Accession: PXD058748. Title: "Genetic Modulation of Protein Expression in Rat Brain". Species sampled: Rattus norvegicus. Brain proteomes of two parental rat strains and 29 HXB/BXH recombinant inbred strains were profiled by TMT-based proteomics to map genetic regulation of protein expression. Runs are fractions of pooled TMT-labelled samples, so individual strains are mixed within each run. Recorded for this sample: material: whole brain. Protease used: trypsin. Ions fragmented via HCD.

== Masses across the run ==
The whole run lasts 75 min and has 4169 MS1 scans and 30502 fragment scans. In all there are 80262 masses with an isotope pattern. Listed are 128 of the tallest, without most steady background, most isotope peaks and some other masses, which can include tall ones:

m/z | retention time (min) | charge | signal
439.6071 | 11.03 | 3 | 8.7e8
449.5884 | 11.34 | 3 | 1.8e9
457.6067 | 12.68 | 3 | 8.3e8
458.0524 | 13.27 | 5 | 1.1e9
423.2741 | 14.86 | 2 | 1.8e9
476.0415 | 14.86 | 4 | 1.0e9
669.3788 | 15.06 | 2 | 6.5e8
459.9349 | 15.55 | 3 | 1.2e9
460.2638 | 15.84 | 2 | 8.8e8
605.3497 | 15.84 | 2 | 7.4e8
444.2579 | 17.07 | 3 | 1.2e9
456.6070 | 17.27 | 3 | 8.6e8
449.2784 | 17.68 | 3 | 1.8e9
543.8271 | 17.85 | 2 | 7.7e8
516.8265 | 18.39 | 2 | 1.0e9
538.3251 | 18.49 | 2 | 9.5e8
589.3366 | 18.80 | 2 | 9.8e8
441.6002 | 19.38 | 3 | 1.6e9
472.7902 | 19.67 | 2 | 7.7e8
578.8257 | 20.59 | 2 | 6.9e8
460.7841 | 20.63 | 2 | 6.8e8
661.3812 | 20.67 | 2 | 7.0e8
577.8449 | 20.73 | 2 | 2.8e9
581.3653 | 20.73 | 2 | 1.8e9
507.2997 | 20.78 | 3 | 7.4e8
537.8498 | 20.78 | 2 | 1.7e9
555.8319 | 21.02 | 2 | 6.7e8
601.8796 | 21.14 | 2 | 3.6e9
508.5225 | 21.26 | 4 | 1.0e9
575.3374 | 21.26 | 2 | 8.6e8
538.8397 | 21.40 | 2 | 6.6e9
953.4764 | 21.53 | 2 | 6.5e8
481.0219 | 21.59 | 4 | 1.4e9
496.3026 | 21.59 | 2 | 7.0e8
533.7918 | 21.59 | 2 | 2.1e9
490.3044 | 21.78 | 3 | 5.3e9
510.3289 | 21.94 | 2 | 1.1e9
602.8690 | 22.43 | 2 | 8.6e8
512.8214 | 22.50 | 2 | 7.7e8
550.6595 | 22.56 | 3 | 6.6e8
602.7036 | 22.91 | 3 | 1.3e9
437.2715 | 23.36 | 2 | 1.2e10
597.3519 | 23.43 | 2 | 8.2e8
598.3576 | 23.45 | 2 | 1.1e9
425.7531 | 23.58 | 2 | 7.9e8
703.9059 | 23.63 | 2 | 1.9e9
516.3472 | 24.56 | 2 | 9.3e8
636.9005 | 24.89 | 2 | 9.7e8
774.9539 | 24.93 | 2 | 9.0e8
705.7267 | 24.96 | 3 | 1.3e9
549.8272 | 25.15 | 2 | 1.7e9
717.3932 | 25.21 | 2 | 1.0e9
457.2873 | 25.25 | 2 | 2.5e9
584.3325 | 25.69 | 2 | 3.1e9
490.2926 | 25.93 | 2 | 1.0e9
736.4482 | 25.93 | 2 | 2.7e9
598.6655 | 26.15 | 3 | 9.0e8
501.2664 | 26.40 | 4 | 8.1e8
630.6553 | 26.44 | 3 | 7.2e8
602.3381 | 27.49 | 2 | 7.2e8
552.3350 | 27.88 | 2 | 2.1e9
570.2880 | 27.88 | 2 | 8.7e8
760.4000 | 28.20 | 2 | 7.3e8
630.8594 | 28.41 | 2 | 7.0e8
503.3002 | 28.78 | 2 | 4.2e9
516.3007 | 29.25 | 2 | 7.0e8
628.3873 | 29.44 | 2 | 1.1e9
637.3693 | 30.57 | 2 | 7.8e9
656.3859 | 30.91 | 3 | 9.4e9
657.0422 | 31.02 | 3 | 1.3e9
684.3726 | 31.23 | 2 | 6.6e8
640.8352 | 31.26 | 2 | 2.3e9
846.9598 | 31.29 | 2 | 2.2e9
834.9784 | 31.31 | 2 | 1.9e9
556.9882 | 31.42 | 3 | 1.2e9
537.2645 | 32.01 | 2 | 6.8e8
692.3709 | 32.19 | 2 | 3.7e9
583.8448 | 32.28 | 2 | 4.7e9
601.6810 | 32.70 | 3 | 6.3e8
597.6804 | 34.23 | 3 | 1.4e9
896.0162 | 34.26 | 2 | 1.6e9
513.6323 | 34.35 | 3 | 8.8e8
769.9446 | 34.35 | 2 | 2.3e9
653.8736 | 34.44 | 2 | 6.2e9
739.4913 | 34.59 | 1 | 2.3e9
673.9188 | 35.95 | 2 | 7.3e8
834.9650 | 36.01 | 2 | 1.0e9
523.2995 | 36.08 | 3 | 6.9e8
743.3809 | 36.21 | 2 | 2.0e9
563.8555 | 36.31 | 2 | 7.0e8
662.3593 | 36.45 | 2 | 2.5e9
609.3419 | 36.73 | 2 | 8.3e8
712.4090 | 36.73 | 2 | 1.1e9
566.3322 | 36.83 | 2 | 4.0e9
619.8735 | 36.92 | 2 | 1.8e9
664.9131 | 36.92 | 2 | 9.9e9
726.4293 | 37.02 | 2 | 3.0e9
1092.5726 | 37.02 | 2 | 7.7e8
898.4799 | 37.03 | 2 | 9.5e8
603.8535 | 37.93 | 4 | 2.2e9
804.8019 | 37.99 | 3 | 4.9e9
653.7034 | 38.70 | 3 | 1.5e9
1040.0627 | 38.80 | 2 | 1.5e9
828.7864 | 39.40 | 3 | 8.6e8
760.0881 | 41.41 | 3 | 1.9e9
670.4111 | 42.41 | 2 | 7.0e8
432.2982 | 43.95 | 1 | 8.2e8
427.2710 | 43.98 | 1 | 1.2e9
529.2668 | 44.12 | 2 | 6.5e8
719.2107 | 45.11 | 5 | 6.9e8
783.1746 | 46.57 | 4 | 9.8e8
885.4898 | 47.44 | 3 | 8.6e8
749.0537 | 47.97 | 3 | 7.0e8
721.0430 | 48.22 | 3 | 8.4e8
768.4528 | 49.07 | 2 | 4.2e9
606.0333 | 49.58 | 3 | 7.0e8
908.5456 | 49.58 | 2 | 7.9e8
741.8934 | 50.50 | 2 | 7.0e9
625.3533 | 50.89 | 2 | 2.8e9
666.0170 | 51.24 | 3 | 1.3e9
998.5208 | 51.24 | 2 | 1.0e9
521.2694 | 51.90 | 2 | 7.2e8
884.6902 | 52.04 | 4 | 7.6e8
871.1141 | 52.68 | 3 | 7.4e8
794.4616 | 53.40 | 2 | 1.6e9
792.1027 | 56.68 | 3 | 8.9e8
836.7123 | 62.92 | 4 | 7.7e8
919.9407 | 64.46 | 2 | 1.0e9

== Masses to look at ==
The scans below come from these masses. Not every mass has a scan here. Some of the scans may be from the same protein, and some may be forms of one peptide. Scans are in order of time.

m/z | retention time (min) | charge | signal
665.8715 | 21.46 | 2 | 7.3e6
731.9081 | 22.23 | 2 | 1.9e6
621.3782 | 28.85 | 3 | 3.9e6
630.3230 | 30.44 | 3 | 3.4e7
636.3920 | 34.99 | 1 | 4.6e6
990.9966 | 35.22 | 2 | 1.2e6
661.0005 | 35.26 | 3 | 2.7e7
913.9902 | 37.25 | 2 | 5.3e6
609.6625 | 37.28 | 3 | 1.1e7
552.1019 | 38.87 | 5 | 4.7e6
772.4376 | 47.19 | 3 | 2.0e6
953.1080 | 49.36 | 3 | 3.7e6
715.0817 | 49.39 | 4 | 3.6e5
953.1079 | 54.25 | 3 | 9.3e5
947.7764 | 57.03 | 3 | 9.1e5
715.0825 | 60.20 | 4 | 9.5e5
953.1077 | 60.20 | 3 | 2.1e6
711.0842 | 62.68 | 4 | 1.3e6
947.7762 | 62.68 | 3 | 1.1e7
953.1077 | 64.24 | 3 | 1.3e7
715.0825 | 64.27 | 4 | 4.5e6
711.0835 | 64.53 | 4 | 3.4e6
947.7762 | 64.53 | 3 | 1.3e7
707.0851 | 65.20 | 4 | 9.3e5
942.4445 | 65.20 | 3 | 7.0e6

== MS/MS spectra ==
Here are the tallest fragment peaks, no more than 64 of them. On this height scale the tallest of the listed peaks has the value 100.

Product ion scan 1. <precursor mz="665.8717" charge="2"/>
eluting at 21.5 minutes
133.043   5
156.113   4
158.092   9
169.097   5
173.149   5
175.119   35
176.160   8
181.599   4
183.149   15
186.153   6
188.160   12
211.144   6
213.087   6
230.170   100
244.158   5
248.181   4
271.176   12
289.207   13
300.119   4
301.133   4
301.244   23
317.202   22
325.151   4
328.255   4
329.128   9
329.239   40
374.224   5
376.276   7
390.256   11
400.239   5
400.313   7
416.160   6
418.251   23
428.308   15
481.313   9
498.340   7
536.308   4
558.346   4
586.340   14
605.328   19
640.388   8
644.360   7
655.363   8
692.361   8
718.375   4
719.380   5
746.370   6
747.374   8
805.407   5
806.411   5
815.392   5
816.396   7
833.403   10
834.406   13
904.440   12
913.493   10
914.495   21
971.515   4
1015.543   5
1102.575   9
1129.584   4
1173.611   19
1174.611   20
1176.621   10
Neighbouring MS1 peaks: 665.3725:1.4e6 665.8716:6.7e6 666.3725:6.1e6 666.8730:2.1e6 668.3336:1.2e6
Peak labels: 175.119 y_1, 498.340 y_4, 913.493 y_8, 317.202 b_1, 418.251 b_2, 586.340 b_4, 746.370 b_5, 833.403 b_6, 158.092 y_1-17, 271.176 y_2-17, 481.313 y_4-17, 400.239 b_2-18, 815.392 b_6-18, 289.207 a_1, 390.256 a_2, 558.346 a_4, 718.375 a_5, 805.407 a_6, 329.128 int PAC[Carbamidomethyl], 416.160 int PAC[Carbamidomethyl]S, 133.043 Imm-C(cam), 230.170 intact tag
Best match: [TMT6plex]-STPAC[Carbamidomethyl]SPILR
Confidence: secure
Protein: GRAM domain containing 1B (Gramd1b, A0ABK0LIC7)

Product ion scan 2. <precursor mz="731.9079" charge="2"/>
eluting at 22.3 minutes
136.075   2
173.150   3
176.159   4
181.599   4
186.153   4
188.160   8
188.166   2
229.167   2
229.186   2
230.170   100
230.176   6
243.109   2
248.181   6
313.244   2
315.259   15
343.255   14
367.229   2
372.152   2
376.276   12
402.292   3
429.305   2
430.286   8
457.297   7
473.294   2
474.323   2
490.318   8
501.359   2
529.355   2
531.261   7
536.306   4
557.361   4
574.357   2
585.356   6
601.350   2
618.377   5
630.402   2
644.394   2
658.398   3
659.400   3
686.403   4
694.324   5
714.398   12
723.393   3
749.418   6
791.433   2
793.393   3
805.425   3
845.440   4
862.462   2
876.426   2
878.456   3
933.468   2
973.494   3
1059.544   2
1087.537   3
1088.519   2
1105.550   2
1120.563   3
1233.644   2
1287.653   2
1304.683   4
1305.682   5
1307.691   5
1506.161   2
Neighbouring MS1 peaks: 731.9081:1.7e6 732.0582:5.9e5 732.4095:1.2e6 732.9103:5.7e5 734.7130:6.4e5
Peak labels: 376.276 y_1, 490.318 y_2, 618.377 y_3, 749.418 y_4, 878.456 y_5, 1120.563 y_7, 343.255 b_1, 457.297 b_2, 585.356 b_3, 714.398 b_4, 845.440 b_5, 973.494 b_6, 1087.537 b_7, 473.294 y_2-17, 601.350 y_3-17, 315.259 a_1, 429.305 a_2, 557.361 a_3, 686.403 a_4, 1059.544 a_7, 723.393 parent-17^2+, 372.152 int NQE, 230.170 intact tag
Best match: [TMT6plex]-LNQEMQNK[TMT6plex]
Confidence: secure
Protein: Bardet-Biedl syndrome 7 protein homolog (Bbs7, Q66H90)

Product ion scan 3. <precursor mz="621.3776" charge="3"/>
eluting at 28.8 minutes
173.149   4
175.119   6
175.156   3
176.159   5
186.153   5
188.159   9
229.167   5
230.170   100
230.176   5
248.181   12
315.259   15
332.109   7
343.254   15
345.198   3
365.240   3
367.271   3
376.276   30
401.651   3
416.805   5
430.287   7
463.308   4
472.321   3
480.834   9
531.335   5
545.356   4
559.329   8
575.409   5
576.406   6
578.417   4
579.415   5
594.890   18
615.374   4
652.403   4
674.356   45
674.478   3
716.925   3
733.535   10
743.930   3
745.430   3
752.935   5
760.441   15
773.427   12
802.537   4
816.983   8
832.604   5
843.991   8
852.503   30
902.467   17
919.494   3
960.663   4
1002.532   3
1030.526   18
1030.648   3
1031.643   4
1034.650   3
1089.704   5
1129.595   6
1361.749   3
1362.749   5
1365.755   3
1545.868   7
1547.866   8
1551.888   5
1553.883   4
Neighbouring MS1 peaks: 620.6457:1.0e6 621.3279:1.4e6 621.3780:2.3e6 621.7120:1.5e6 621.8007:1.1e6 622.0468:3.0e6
Peak labels: 376.276 y_1, 733.535 y_2, 367.271 y_2^2+, 832.604 y_3, 416.805 y_3^2+, 960.663 y_4, 480.834 y_4^2+, 1089.704 y_5, 545.356 y_5^2+, 594.890 y_6^2+, 652.403 y_7^2+, 716.925 y_8^2+, 760.441 y_9^2+, 343.254 b_1, 430.287 b_2, 559.329 b_3, 674.356 b_4, 773.427 b_5, 902.467 b_6, 1030.526 b_7, 1129.595 b_8, 743.930 b_9^2+, 472.321 y_4-17^2+, 315.259 a_1, 531.335 a_3, 745.430 a_5, 1002.532 a_7, 615.374 parent-18^3+, 332.109 int SED, 230.170 intact tag
Best match: [TMT6plex]-LSEDVEQVK[TMT6plex]K[TMT6plex]
Confidence: secure
Protein: Syntaxin-1B (Stx1b, P61265)

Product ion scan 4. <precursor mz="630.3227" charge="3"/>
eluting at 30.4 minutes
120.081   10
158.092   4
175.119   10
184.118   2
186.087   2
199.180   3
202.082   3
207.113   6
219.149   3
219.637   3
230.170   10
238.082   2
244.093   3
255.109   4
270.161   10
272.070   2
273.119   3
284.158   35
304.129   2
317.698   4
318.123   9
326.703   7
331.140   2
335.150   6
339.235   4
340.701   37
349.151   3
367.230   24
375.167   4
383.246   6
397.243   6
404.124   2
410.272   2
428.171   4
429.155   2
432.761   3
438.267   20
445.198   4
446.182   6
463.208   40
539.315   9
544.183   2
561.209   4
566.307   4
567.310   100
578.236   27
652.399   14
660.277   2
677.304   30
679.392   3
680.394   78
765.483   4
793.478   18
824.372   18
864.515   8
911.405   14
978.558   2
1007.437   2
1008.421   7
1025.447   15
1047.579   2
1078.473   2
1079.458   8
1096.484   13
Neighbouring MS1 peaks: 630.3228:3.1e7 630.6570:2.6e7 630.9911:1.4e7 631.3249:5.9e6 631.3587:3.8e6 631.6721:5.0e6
Peak labels: 175.119 y_1, 335.150 y_2, 463.208 y_3, 578.236 y_4, 677.304 y_5, 824.372 y_6, 911.405 y_7, 1025.447 y_8, 1096.484 y_9, 367.230 b_1, 184.118 b_1^2+, 438.267 b_2, 219.637 b_2^2+, 567.310 b_3, 284.158 b_3^2+, 680.394 b_4, 340.701 b_4^2+, 793.478 b_5, 397.243 b_5^2+, 864.515 b_6, 432.761 b_6^2+, 978.558 b_7, 158.092 y_1-17, 318.123 y_2-17, 445.198 y_3-18, 446.182 y_3-17, 561.209 y_4-17, 660.277 y_5-17, 1007.437 y_8-18, 1008.421 y_8-17, 1078.473 y_9-18, 1079.458 y_9-17, 1047.579 b_8-18, 339.235 a_1, 410.272 a_2, 539.315 a_3, 652.399 a_4, 765.483 a_5, 186.087 int AN, 202.082 int NS, 244.093 int DQ, 255.109 int ANS-18, 273.119 int ANS, 331.140 int NSF-18, 349.151 int NSF, 404.124 int DQC[Carbamidomethyl], 120.081 Imm-F, 230.170 intact tag
Best match: [TMT6plex]-HAELIANSFVDQC[Carbamidomethyl]R
Confidence: secure
Protein: Ataxin-10 (Atxn10, Q9ER24)

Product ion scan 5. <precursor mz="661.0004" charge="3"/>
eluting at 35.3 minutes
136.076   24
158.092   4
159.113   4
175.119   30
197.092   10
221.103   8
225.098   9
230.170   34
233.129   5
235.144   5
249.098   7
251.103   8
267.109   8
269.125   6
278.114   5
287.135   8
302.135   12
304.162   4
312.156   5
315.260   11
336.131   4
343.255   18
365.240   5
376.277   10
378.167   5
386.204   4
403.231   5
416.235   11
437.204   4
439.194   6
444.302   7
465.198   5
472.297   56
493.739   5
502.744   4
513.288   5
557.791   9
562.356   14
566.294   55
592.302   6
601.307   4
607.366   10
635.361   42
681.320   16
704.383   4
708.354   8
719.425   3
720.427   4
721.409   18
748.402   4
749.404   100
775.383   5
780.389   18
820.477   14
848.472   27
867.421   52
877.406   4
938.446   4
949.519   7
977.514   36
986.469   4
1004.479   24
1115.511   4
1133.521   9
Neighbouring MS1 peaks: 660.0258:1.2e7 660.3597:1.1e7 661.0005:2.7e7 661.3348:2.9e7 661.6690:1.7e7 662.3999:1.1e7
Peak labels: 175.119 y_1, 304.162 y_2, 403.231 y_3, 566.294 y_4, 681.320 y_5, 780.389 y_6, 867.421 y_7, 1004.479 y_8, 502.744 y_8^2+, 1133.521 y_9, 343.255 b_1, 472.297 b_2, 635.361 b_3, 749.404 b_4, 848.472 b_5, 977.514 b_6, 557.791 b_7^2+, 601.307 b_8^2+, 708.354 b_10^2+, 158.092 y_1-17, 287.135 y_2-17, 386.204 y_3-17, 986.469 y_8-18, 493.739 y_8-18^2+, 1115.511 y_9-18, 592.302 b_8-18^2+, 315.260 a_1, 444.302 a_2, 607.366 a_3, 721.409 a_4, 820.477 a_5, 949.519 a_6, 225.098 int HS, 249.098 int EH-18, 267.109 int EH, 278.114 int YN, 302.135 int SVD, 378.167 int VDY, 439.194 int HSVD, 465.198 int SVDY, 136.076 Imm-Y, 230.170 intact tag
Best match: [TMT6plex]-IEYNVEHSVDYVER
Confidence: secure
Protein: Syntaxin-1B (Stx1b, P61265)

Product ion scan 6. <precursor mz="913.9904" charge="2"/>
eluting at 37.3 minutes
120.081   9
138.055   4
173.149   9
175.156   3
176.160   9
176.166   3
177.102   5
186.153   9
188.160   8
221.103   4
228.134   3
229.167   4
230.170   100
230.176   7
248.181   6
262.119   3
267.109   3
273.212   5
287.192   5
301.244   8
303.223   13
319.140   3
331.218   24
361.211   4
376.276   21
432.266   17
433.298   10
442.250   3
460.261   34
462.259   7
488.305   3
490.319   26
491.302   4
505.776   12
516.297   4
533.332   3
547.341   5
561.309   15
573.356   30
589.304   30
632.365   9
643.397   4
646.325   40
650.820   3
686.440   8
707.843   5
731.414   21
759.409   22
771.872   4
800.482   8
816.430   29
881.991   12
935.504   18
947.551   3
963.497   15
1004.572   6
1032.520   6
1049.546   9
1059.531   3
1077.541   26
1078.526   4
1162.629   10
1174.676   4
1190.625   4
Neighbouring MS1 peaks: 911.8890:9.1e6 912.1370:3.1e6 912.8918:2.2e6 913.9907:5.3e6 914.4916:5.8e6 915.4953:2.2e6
Peak labels: 376.276 y_1, 433.298 y_2, 490.319 y_3, 331.218 b_1, 460.261 b_2, 589.304 b_3, 646.325 b_4, 759.409 b_5, 816.430 b_6, 963.497 b_7, 1077.541 b_8, 1190.625 b_9, 573.356 y_4-64, 686.440 y_5-64, 800.482 y_6-64, 947.551 y_7-64, 1004.572 y_8-64, 1174.676 y_10-64, 442.250 b_2-18, 1059.531 b_8-18, 303.223 a_1, 432.266 a_2, 561.309 a_3, 731.414 a_5, 935.504 a_7, 1049.546 a_8, 1162.629 a_9, 881.991 parent-64^2+, 228.134 int NI, 262.119 int FN, 319.140 int GFN, 120.081 Imm-F, 230.170 intact tag
Best match: [TMT6plex]-TEEGLGFNIM[Oxidation]GGK[TMT6plex]
Confidence: secure
Protein: Protein lin-7 homolog C (Lin7c, Q792I0)

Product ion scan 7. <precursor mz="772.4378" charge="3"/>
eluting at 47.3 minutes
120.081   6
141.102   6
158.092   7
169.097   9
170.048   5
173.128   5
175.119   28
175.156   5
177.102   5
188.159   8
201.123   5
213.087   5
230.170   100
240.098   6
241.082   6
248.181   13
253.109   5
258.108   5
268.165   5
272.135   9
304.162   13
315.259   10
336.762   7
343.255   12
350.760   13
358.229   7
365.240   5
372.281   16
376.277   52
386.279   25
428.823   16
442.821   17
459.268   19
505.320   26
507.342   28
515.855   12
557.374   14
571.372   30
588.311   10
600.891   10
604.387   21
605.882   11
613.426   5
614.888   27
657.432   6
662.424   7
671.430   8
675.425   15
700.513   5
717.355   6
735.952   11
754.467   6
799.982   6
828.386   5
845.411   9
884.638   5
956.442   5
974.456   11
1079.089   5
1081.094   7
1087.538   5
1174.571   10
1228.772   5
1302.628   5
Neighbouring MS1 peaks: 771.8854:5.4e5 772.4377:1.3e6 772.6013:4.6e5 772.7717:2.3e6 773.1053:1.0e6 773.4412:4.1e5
Peak labels: 175.119 y_1, 459.268 y_4, 588.311 y_5, 717.355 y_6, 845.411 y_7, 974.456 y_8, 1087.538 y_9, 1174.571 y_10, 1302.628 y_11, 343.255 b_1, 700.513 b_2, 350.760 b_2^2+, 386.279 b_3^2+, 884.638 b_4, 442.821 b_4^2+, 507.342 b_5^2+, 571.372 b_6^2+, 1228.772 b_7, 614.888 b_7^2+, 671.430 b_8^2+, 735.952 b_9^2+, 799.982 b_10^2+, 158.092 y_1-17, 272.135 y_2-17, 828.386 y_7-17, 956.442 y_8-18, 605.882 b_7-18^2+, 662.424 b_8-18^2+, 315.259 a_1, 173.128 int SI-28, 201.123 int SI, 240.098 int EQ-18, 258.108 int EQ, 230.170 intact tag
Best match: [TMT6plex]-LK[TMT6plex]AIEQSIEQEEGLNR
Confidence: secure
Protein: Syntaxin-1B (Stx1b, P61265)

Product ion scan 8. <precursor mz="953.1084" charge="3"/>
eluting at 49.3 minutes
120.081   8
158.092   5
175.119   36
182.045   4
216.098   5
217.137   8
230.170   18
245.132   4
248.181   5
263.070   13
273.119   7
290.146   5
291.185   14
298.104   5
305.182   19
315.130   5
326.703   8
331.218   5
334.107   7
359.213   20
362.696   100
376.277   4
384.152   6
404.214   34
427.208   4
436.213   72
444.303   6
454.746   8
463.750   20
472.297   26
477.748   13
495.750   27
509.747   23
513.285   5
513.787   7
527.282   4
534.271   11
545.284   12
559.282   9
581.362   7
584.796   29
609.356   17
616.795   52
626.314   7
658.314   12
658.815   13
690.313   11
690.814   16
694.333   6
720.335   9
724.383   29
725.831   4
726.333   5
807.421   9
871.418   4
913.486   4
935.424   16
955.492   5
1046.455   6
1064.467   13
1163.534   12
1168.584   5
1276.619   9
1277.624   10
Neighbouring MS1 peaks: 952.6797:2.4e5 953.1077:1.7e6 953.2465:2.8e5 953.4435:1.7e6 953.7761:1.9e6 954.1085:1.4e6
Peak labels: 175.119 y_1, 290.146 y_2, 534.271 y_4, 720.335 y_6, 935.424 y_8, 1064.467 y_9, 1163.534 y_10, 1276.619 y_11, 359.213 b_1, 472.297 b_2, 609.356 b_3, 305.182 b_3^2+, 724.383 b_4, 362.696 b_4^2+, 871.418 b_5, 436.213 b_5^2+, 509.747 b_6^2+, 559.282 b_7^2+, 616.795 b_8^2+, 690.313 b_9^2+, 725.831 b_10^2+, 158.092 y_1-17, 273.119 y_2-17, 1046.455 y_9-18, 807.421 b_5-64, 427.208 b_5-18^2+, 1168.584 b_8-64, 331.218 a_1, 444.303 a_2, 581.362 a_3, 216.098 int SQ, 217.137 int ML-28, 245.132 int ML, 263.070 int DM[Oxidation], 315.130 int QGE, 334.107 int DM[Oxidation]A, 120.081 Imm-F, 230.170 intact tag, 690.814 b_9^2+ isotope, 726.333 b_10^2+ isotope, 1277.624 y_11 isotope
Best match: [TMT6plex]-ELHDM[Oxidation]FVDM[Oxidation]AMLVESQGEMIDR
Confidence: probable
Protein: Syntaxin-1B (Stx1b, P61265)

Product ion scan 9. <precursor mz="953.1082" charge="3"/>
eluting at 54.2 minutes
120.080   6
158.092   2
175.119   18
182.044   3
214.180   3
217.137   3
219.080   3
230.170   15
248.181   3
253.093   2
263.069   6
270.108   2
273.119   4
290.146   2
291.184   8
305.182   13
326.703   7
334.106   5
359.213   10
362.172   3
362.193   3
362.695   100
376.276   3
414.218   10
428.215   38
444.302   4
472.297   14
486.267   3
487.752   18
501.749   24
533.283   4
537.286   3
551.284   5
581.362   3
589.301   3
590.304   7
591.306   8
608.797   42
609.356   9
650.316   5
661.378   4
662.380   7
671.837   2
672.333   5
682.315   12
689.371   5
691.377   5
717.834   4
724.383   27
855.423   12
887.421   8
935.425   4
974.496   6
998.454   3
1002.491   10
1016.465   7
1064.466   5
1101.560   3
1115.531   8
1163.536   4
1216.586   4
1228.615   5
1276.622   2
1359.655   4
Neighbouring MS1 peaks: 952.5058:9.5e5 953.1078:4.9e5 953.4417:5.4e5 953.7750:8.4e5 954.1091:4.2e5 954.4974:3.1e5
The same precursor as scan 8, but 5 min later. A modification may sit on another residue here, which would move the fragments between the two sites. Recurring here: that scan's b_4, b_4^2+, y_1, y_2, y_8, y_9, y_10 and y_11.
Peak labels: 175.119 y_1, 290.146 y_2, 935.425 y_8, 1064.466 y_9, 1163.536 y_10, 1276.622 y_11, 359.213 b_1, 472.297 b_2, 609.356 b_3, 305.182 b_3^2+, 724.383 b_4, 362.695 b_4^2+, 855.423 b_5, 428.215 b_5^2+, 1002.491 b_6, 501.749 b_6^2+, 1101.560 b_7, 551.284 b_7^2+, 1216.586 b_8, 608.797 b_8^2+, 682.315 b_9^2+, 717.834 b_10^2+, 158.092 y_1-17, 273.119 y_2-17, 1359.655 y_12-64, 444.302 a_2, 581.362 a_3, 974.496 a_6, 219.080 int M[Oxidation]A, 253.093 int HD, 263.069 int DM[Oxidation], 334.106 int DM[Oxidation]A, 362.172 int FVD, 120.080 Imm-F, 230.170 intact tag
Best match: [TMT6plex]-ELHDMFVDM[Oxidation]AM[Oxidation]LVESQGEMIDR
Confidence: secure
Protein: Syntaxin-1B (Stx1b, P61265)

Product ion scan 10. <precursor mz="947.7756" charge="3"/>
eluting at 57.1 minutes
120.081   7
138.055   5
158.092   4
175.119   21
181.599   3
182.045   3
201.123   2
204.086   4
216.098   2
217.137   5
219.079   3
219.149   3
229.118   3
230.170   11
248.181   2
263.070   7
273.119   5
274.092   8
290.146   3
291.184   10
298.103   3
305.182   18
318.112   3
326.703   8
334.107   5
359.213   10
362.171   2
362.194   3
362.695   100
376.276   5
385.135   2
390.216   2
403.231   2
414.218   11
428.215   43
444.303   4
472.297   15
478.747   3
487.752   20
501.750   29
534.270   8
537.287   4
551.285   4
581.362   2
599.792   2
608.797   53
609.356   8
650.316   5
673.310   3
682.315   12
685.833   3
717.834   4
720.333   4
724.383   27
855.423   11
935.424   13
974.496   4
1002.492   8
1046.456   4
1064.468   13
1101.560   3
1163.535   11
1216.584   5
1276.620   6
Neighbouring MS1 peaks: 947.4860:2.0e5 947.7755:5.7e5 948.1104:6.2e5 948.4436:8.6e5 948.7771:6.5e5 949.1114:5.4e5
Compared with scan 9, this peptide measures about 16.00 Da lighter. The peaks in common include scan 9's b_9^2+, b_10^2+, y_1, y_2, y_8, y_9, y_10 and y_11.
Peak labels: 175.119 y_1, 290.146 y_2, 403.231 y_3, 534.270 y_4, 720.333 y_6, 935.424 y_8, 1064.468 y_9, 1163.535 y_10, 1276.620 y_11, 359.213 b_1, 472.297 b_2, 609.356 b_3, 305.182 b_3^2+, 724.383 b_4, 362.695 b_4^2+, 855.423 b_5, 428.215 b_5^2+, 1002.492 b_6, 501.750 b_6^2+, 1101.560 b_7, 551.285 b_7^2+, 1216.584 b_8, 608.797 b_8^2+, 682.315 b_9^2+, 717.834 b_10^2+, 158.092 y_1-17, 273.119 y_2-17, 1046.456 y_9-18, 599.792 b_8-18^2+, 673.310 b_9-18^2+, 444.303 a_2, 581.362 a_3, 974.496 a_6, 201.123 int VE-28, 216.098 int SQ, 219.079 int M[Oxidation]A, 229.118 int VE, 263.070 int DM[Oxidation], 318.112 int GEM, 334.107 int DM[Oxidation]A, 362.171 int FVD, 120.081 Imm-F, 230.170 intact tag
Best match: [TMT6plex]-ELHDMFVDM[Oxidation]AMLVESQGEMIDR
Confidence: secure
Protein: Syntaxin-1B (Stx1b, P61265)

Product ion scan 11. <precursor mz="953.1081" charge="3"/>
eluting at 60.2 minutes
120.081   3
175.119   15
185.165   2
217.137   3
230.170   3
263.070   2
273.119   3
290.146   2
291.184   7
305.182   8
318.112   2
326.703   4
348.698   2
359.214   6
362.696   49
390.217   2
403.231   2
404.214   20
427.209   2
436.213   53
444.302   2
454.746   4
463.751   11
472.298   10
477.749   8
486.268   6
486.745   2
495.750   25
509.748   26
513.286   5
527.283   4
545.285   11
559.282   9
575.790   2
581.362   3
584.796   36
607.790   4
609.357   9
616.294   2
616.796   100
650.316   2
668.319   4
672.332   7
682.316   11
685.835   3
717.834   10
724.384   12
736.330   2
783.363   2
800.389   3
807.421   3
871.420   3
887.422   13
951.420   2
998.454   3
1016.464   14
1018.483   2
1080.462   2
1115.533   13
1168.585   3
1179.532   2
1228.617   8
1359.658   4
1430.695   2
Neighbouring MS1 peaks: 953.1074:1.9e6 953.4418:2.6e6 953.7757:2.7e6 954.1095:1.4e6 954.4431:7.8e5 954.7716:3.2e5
Same precursor as scan 9, but 6 min later. A modification may sit on another residue here, which would move the fragments between the two sites. Shared peaks include that scan's b_3, b_3^2+, b_4, b_4^2+, b_9^2+, b_10^2+, y_1 and y_2.
Peak labels: 175.119 y_1, 290.146 y_2, 403.231 y_3, 736.330 y_6, 951.420 y_8, 1080.462 y_9, 1179.532 y_10, 359.214 b_1, 472.298 b_2, 609.357 b_3, 305.182 b_3^2+, 724.384 b_4, 362.696 b_4^2+, 871.420 b_5, 436.213 b_5^2+, 1018.483 b_6, 509.748 b_6^2+, 559.282 b_7^2+, 616.796 b_8^2+, 682.316 b_9^2+, 717.834 b_10^2+, 273.119 y_2-17, 486.268 y_4-64, 672.332 y_6-64, 800.389 y_7-64, 887.422 y_8-64, 1016.464 y_9-64, 1115.533 y_10-64, 1228.617 y_11-64, 1359.658 y_12-64, 1430.695 y_13-64, 807.421 b_5-64, 427.209 b_5-18^2+, 1168.585 b_8-64, 607.790 b_8-18^2+, 444.302 a_2, 581.362 a_3, 263.070 int DM[Oxidation], 318.112 int DMA, 120.081 Imm-F, 230.170 intact tag
Best match: [TMT6plex]-ELHDM[Oxidation]FVDMAMLVESQGEM[Oxidation]IDR
Confidence: secure
Protein: Syntaxin-1B (Stx1b, P61265)

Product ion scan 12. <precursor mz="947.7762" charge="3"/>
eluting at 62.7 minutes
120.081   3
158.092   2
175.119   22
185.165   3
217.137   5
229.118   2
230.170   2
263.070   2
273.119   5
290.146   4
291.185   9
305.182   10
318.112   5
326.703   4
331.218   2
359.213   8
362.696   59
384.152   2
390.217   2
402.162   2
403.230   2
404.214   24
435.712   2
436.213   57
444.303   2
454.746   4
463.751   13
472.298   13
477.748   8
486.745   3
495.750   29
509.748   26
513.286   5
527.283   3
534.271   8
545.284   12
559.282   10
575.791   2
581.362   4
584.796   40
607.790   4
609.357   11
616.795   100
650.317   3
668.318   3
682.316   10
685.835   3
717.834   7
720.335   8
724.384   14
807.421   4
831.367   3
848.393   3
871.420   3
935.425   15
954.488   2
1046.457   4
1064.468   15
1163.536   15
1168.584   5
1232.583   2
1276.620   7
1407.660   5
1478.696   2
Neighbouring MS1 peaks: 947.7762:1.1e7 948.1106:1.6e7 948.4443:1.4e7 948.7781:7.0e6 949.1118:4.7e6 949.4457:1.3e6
Same precursor as scan 10, but 6 min later. A modification may sit on another residue here, which would move the fragments between the two sites. Recurring here: scan 10's y_2, y_3, y_4, y_6, y_8, y_9, y_10 and y_11.
Peak labels: 175.119 y_1, 290.146 y_2, 403.230 y_3, 534.271 y_4, 720.335 y_6, 848.393 y_7, 935.425 y_8, 1064.468 y_9, 1163.536 y_10, 1276.620 y_11, 1407.660 y_12, 1478.696 y_13, 359.213 b_1, 472.298 b_2, 609.357 b_3, 305.182 b_3^2+, 724.384 b_4, 362.696 b_4^2+, 871.420 b_5, 436.213 b_5^2+, 509.748 b_6^2+, 559.282 b_7^2+, 1232.583 b_8, 616.795 b_8^2+, 682.316 b_9^2+, 717.834 b_10^2+, 158.092 y_1-17, 273.119 y_2-17, 831.367 y_7-17, 1046.457 y_9-18, 807.421 b_5-64, 954.488 b_6-64, 1168.584 b_8-64, 607.790 b_8-18^2+, 331.218 a_1, 444.303 a_2, 581.362 a_3, 229.118 int VE, 263.070 int DM[Oxidation], 318.112 int DMA, 402.162 int ESQG, 120.081 Imm-F, 230.170 intact tag
Best match: [TMT6plex]-ELHDM[Oxidation]FVDMAMLVESQGEMIDR
Confidence: secure
Protein: Syntaxin-1B (Stx1b, P61265)

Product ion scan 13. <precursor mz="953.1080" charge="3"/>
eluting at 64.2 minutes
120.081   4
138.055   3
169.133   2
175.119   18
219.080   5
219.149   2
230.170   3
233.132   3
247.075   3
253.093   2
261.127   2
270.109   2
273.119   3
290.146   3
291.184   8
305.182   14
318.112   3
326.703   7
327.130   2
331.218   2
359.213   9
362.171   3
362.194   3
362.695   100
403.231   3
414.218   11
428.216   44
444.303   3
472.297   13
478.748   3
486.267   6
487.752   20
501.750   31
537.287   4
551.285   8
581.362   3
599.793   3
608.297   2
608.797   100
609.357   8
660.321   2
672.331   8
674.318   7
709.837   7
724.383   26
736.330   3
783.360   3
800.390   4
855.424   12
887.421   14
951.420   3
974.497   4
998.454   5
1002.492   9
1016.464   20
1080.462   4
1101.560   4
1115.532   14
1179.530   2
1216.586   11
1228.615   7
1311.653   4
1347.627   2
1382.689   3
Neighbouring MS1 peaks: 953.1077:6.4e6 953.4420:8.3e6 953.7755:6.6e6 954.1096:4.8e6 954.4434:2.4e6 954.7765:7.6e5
The same precursor as scan 11, but 4 min later. A modification may sit on another residue here, which would move the fragments between the two sites. Recurring here: that scan's b_4^2+, y_1, y_2, y_3, y_6, y_8, y_9 and y_10.
Peak labels: 175.119 y_1, 290.146 y_2, 403.231 y_3, 736.330 y_6, 951.420 y_8, 1080.462 y_9, 1179.530 y_10, 359.213 b_1, 472.297 b_2, 609.357 b_3, 305.182 b_3^2+, 724.383 b_4, 362.695 b_4^2+, 855.424 b_5, 428.216 b_5^2+, 1002.492 b_6, 501.750 b_6^2+, 1101.560 b_7, 551.285 b_7^2+, 1216.586 b_8, 608.797 b_8^2+, 1347.627 b_9, 674.318 b_9^2+, 709.837 b_10^2+, 783.360 b_11^2+, 273.119 y_2-17, 486.267 y_4-64, 672.331 y_6-64, 800.390 y_7-64, 887.421 y_8-64, 1016.464 y_9-64, 1115.532 y_10-64, 1228.615 y_11-64, 599.793 b_8-18^2+, 331.218 a_1, 444.303 a_2, 581.362 a_3, 974.497 a_6, 219.080 int AM[Oxidation], 233.132 int M[Oxidation]L-28, 247.075 int DM, 253.093 int HD, 261.127 int M[Oxidation]L, 318.112 int DMA, 362.171 int FVD, 120.081 Imm-F, 230.170 intact tag
Best match: [TMT6plex]-ELHDMFVDMAM[Oxidation]LVESQGEM[Oxidation]IDR
Confidence: secure
Protein: Syntaxin-1B (Stx1b, P61265)

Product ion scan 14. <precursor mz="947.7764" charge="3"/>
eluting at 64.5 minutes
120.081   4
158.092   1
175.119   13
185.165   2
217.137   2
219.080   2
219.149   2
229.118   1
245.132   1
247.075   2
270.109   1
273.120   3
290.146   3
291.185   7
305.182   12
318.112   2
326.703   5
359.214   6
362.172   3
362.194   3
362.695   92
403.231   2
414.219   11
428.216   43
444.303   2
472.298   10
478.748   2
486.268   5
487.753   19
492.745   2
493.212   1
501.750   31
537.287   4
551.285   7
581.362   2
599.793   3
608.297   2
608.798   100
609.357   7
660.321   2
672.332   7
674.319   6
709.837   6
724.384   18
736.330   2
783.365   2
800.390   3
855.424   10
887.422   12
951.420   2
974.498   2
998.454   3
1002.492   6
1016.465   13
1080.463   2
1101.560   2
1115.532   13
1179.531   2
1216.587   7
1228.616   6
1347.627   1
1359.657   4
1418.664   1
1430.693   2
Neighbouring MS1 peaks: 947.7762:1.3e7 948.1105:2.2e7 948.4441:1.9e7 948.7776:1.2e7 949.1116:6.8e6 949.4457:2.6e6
The same precursor as scan 12, but 2 min later. A modification may sit on another residue here, which would move the fragments between the two sites. The peaks in common include that scan's b_2, b_3, b_3^2+, b_4, b_4^2+, y_1, y_2 and y_3.
Peak labels: 175.119 y_1, 290.146 y_2, 403.231 y_3, 736.330 y_6, 951.420 y_8, 1080.463 y_9, 1179.531 y_10, 359.214 b_1, 472.298 b_2, 609.357 b_3, 305.182 b_3^2+, 724.384 b_4, 362.695 b_4^2+, 855.424 b_5, 428.216 b_5^2+, 1002.492 b_6, 501.750 b_6^2+, 1101.560 b_7, 551.285 b_7^2+, 1216.587 b_8, 608.798 b_8^2+, 1347.627 b_9, 674.319 b_9^2+, 1418.664 b_10, 709.837 b_10^2+, 158.092 y_1-17, 273.120 y_2-17, 486.268 y_4-64, 672.332 y_6-64, 800.390 y_7-64, 887.422 y_8-64, 1016.465 y_9-64, 1115.532 y_10-64, 1228.616 y_11-64, 1359.657 y_12-64, 1430.693 y_13-64, 492.745 b_6-18^2+, 599.793 b_8-18^2+, 444.303 a_2, 581.362 a_3, 974.498 a_6, 217.137 int ML-28, 219.080 int DM-28, 229.118 int VE, 245.132 int ML, 247.075 int DM, 318.112 int DMA, 362.172 int FVD, 493.212 int DMFV, 120.081 Imm-F
Best match: [TMT6plex]-ELHDMFVDMAMLVESQGEM[Oxidation]IDR
Confidence: secure
Protein: Syntaxin-1B (Stx1b, P61265)

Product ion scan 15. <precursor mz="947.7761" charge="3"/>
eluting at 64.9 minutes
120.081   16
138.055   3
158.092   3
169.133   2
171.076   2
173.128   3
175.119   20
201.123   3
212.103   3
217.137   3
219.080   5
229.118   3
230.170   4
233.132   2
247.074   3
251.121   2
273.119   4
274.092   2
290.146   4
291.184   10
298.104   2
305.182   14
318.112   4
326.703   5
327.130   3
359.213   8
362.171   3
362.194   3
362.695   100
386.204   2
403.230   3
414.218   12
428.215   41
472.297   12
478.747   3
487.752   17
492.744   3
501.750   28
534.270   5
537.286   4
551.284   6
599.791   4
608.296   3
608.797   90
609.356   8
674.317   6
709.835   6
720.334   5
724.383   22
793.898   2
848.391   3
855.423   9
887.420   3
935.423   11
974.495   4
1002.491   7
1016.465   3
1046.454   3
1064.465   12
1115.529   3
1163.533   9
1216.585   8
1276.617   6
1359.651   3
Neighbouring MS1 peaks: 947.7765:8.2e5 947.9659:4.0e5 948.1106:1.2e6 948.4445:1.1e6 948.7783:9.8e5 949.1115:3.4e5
Same precursor as scan 12, but 2 min later. A modification may sit on another residue here, which would move the fragments between the two sites. Shared peaks include scan 12's y_3, y_4, y_6, y_7, y_8, y_9, y_10 and y_11.
Peak labels: 175.119 y_1, 290.146 y_2, 403.230 y_3, 534.270 y_4, 720.334 y_6, 848.391 y_7, 935.423 y_8, 1064.465 y_9, 1163.533 y_10, 1276.617 y_11, 359.213 b_1, 472.297 b_2, 609.356 b_3, 305.182 b_3^2+, 724.383 b_4, 362.695 b_4^2+, 855.423 b_5, 428.215 b_5^2+, 1002.491 b_6, 501.750 b_6^2+, 551.284 b_7^2+, 1216.585 b_8, 608.797 b_8^2+, 674.317 b_9^2+, 709.835 b_10^2+, 158.092 y_1-17, 273.119 y_2-17, 386.204 y_3-17, 1046.454 y_9-18, 1359.651 y_12-64, 492.744 b_6-18^2+, 599.791 b_8-18^2+, 974.495 a_6, 201.123 int VE-28, 219.080 int AM[Oxidation], 229.118 int VE, 247.074 int DM, 318.112 int DMA, 362.171 int FVD, 120.081 Imm-F, 230.170 intact tag
Best match: [TMT6plex]-ELHDMFVDMAM[Oxidation]LVESQGEMIDR
Confidence: secure
Protein: Syntaxin-1B (Stx1b, P61265)

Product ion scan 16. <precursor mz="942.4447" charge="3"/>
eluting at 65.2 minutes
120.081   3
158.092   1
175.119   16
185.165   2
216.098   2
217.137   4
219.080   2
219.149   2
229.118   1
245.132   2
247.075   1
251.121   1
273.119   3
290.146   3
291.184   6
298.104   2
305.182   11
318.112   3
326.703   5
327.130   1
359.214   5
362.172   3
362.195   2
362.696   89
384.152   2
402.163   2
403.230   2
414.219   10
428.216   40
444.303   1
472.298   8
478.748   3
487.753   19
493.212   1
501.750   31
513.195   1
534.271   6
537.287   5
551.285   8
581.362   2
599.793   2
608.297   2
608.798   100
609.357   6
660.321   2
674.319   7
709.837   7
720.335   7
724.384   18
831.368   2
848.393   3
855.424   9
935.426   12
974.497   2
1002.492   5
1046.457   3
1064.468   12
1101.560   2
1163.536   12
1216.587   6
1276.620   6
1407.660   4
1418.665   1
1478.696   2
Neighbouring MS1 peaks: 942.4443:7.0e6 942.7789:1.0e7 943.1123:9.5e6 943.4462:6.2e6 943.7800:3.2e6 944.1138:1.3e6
Compared with scan 10, this peptide measures about 15.99 Da lighter. The peaks in common include scan 10's y_2, y_3, y_4, y_6, y_8, y_9, y_10 and y_11. Shifted by that mass, divided by the ion's charge: scan 10's b_9^2+ to 674.319, b_10^2+ to 709.837.
Peak labels: 175.119 y_1, 290.146 y_2, 403.230 y_3, 534.271 y_4, 720.335 y_6, 848.393 y_7, 935.426 y_8, 1064.468 y_9, 1163.536 y_10, 1276.620 y_11, 1407.660 y_12, 1478.696 y_13, 359.214 b_1, 472.298 b_2, 609.357 b_3, 305.182 b_3^2+, 724.384 b_4, 362.696 b_4^2+, 855.424 b_5, 428.216 b_5^2+, 1002.492 b_6, 501.750 b_6^2+, 1101.560 b_7, 551.285 b_7^2+, 1216.587 b_8, 608.798 b_8^2+, 674.319 b_9^2+, 1418.665 b_10, 709.837 b_10^2+, 158.092 y_1-17, 273.119 y_2-17, 831.368 y_7-17, 1046.457 y_9-18, 599.793 b_8-18^2+, 444.303 a_2, 581.362 a_3, 974.497 a_6, 216.098 int SQ, 217.137 int ML-28, 219.080 int DM-28, 229.118 int VE, 245.132 int ML, 247.075 int DM, 318.112 int DMA, 362.172 int FVD, 402.163 int ESQG, 493.212 int DMFV, 120.081 Imm-F
Best match: [TMT6plex]-ELHDMFVDMAMLVESQGEMIDR
Confidence: secure
Protein: Syntaxin-1B (Stx1b, P61265)

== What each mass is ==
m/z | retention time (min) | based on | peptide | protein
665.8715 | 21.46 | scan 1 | [TMT6plex]-STPAC[Carbamidomethyl]SPILR | Gramd1b
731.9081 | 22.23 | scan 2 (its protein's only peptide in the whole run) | [TMT6plex]-LNQEMQNK[TMT6plex] | Bbs7 (rests on one peptide)
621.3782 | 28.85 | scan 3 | [TMT6plex]-LSEDVEQVK[TMT6plex]K[TMT6plex] | Stx1b
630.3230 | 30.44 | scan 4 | [TMT6plex]-HAELIANSFVDQC[Carbamidomethyl]R | Atxn10
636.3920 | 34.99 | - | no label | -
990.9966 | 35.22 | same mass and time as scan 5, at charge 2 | [TMT6plex]-IEYNVEHSVDYVER | Stx1b
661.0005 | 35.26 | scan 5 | [TMT6plex]-IEYNVEHSVDYVER | Stx1b
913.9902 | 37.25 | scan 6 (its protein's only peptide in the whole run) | [TMT6plex]-TEEGLGFNIM[Oxidation]GGK[TMT6plex] | Lin7c (rests on one peptide)
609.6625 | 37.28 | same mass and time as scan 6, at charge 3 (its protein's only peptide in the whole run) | [TMT6plex]-TEEGLGFNIM[Oxidation]GGK[TMT6plex] | Lin7c (rests on one peptide)
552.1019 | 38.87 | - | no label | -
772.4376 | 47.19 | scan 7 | [TMT6plex]-LK[TMT6plex]AIEQSIEQEEGLNR | Stx1b
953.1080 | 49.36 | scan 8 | [TMT6plex]-ELHDM[Oxidation]FVDM[Oxidation]AMLVESQGEMIDR | Stx1b
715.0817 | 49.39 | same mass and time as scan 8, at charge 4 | [TMT6plex]-ELHDM[Oxidation]FVDM[Oxidation]AMLVESQGEMIDR | Stx1b
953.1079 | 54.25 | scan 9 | [TMT6plex]-ELHDMFVDM[Oxidation]AM[Oxidation]LVESQGEMIDR | Stx1b
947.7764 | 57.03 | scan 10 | [TMT6plex]-ELHDMFVDM[Oxidation]AMLVESQGEMIDR | Stx1b
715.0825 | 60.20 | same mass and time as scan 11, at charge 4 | [TMT6plex]-ELHDM[Oxidation]FVDMAMLVESQGEM[Oxidation]IDR | Stx1b
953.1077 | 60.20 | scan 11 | [TMT6plex]-ELHDM[Oxidation]FVDMAMLVESQGEM[Oxidation]IDR | Stx1b
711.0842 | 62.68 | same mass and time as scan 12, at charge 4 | [TMT6plex]-ELHDM[Oxidation]FVDMAMLVESQGEMIDR | Stx1b
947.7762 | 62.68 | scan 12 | [TMT6plex]-ELHDM[Oxidation]FVDMAMLVESQGEMIDR | Stx1b
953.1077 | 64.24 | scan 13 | [TMT6plex]-ELHDMFVDMAM[Oxidation]LVESQGEM[Oxidation]IDR | Stx1b
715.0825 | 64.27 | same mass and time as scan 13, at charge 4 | [TMT6plex]-ELHDMFVDMAM[Oxidation]LVESQGEM[Oxidation]IDR | Stx1b
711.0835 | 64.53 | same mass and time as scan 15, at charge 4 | [TMT6plex]-ELHDMFVDMAM[Oxidation]LVESQGEMIDR | Stx1b
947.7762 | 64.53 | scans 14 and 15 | [TMT6plex]-ELHDMFVDMAMLVESQGEM[Oxidation]IDR | Stx1b
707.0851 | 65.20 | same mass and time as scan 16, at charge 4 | [TMT6plex]-ELHDMFVDMAMLVESQGEMIDR | Stx1b
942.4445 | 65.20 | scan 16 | [TMT6plex]-ELHDMFVDMAMLVESQGEMIDR | Stx1b

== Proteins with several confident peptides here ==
- Scans 3, 5, 7, 8, 9, 10, 11, 12, 13, 14, 15 and 16: 4 peptides of Syntaxin-1B (Stx1b, P61265). These scans cover residues 46-55, 92-107 and 210-245 of its 288 residues.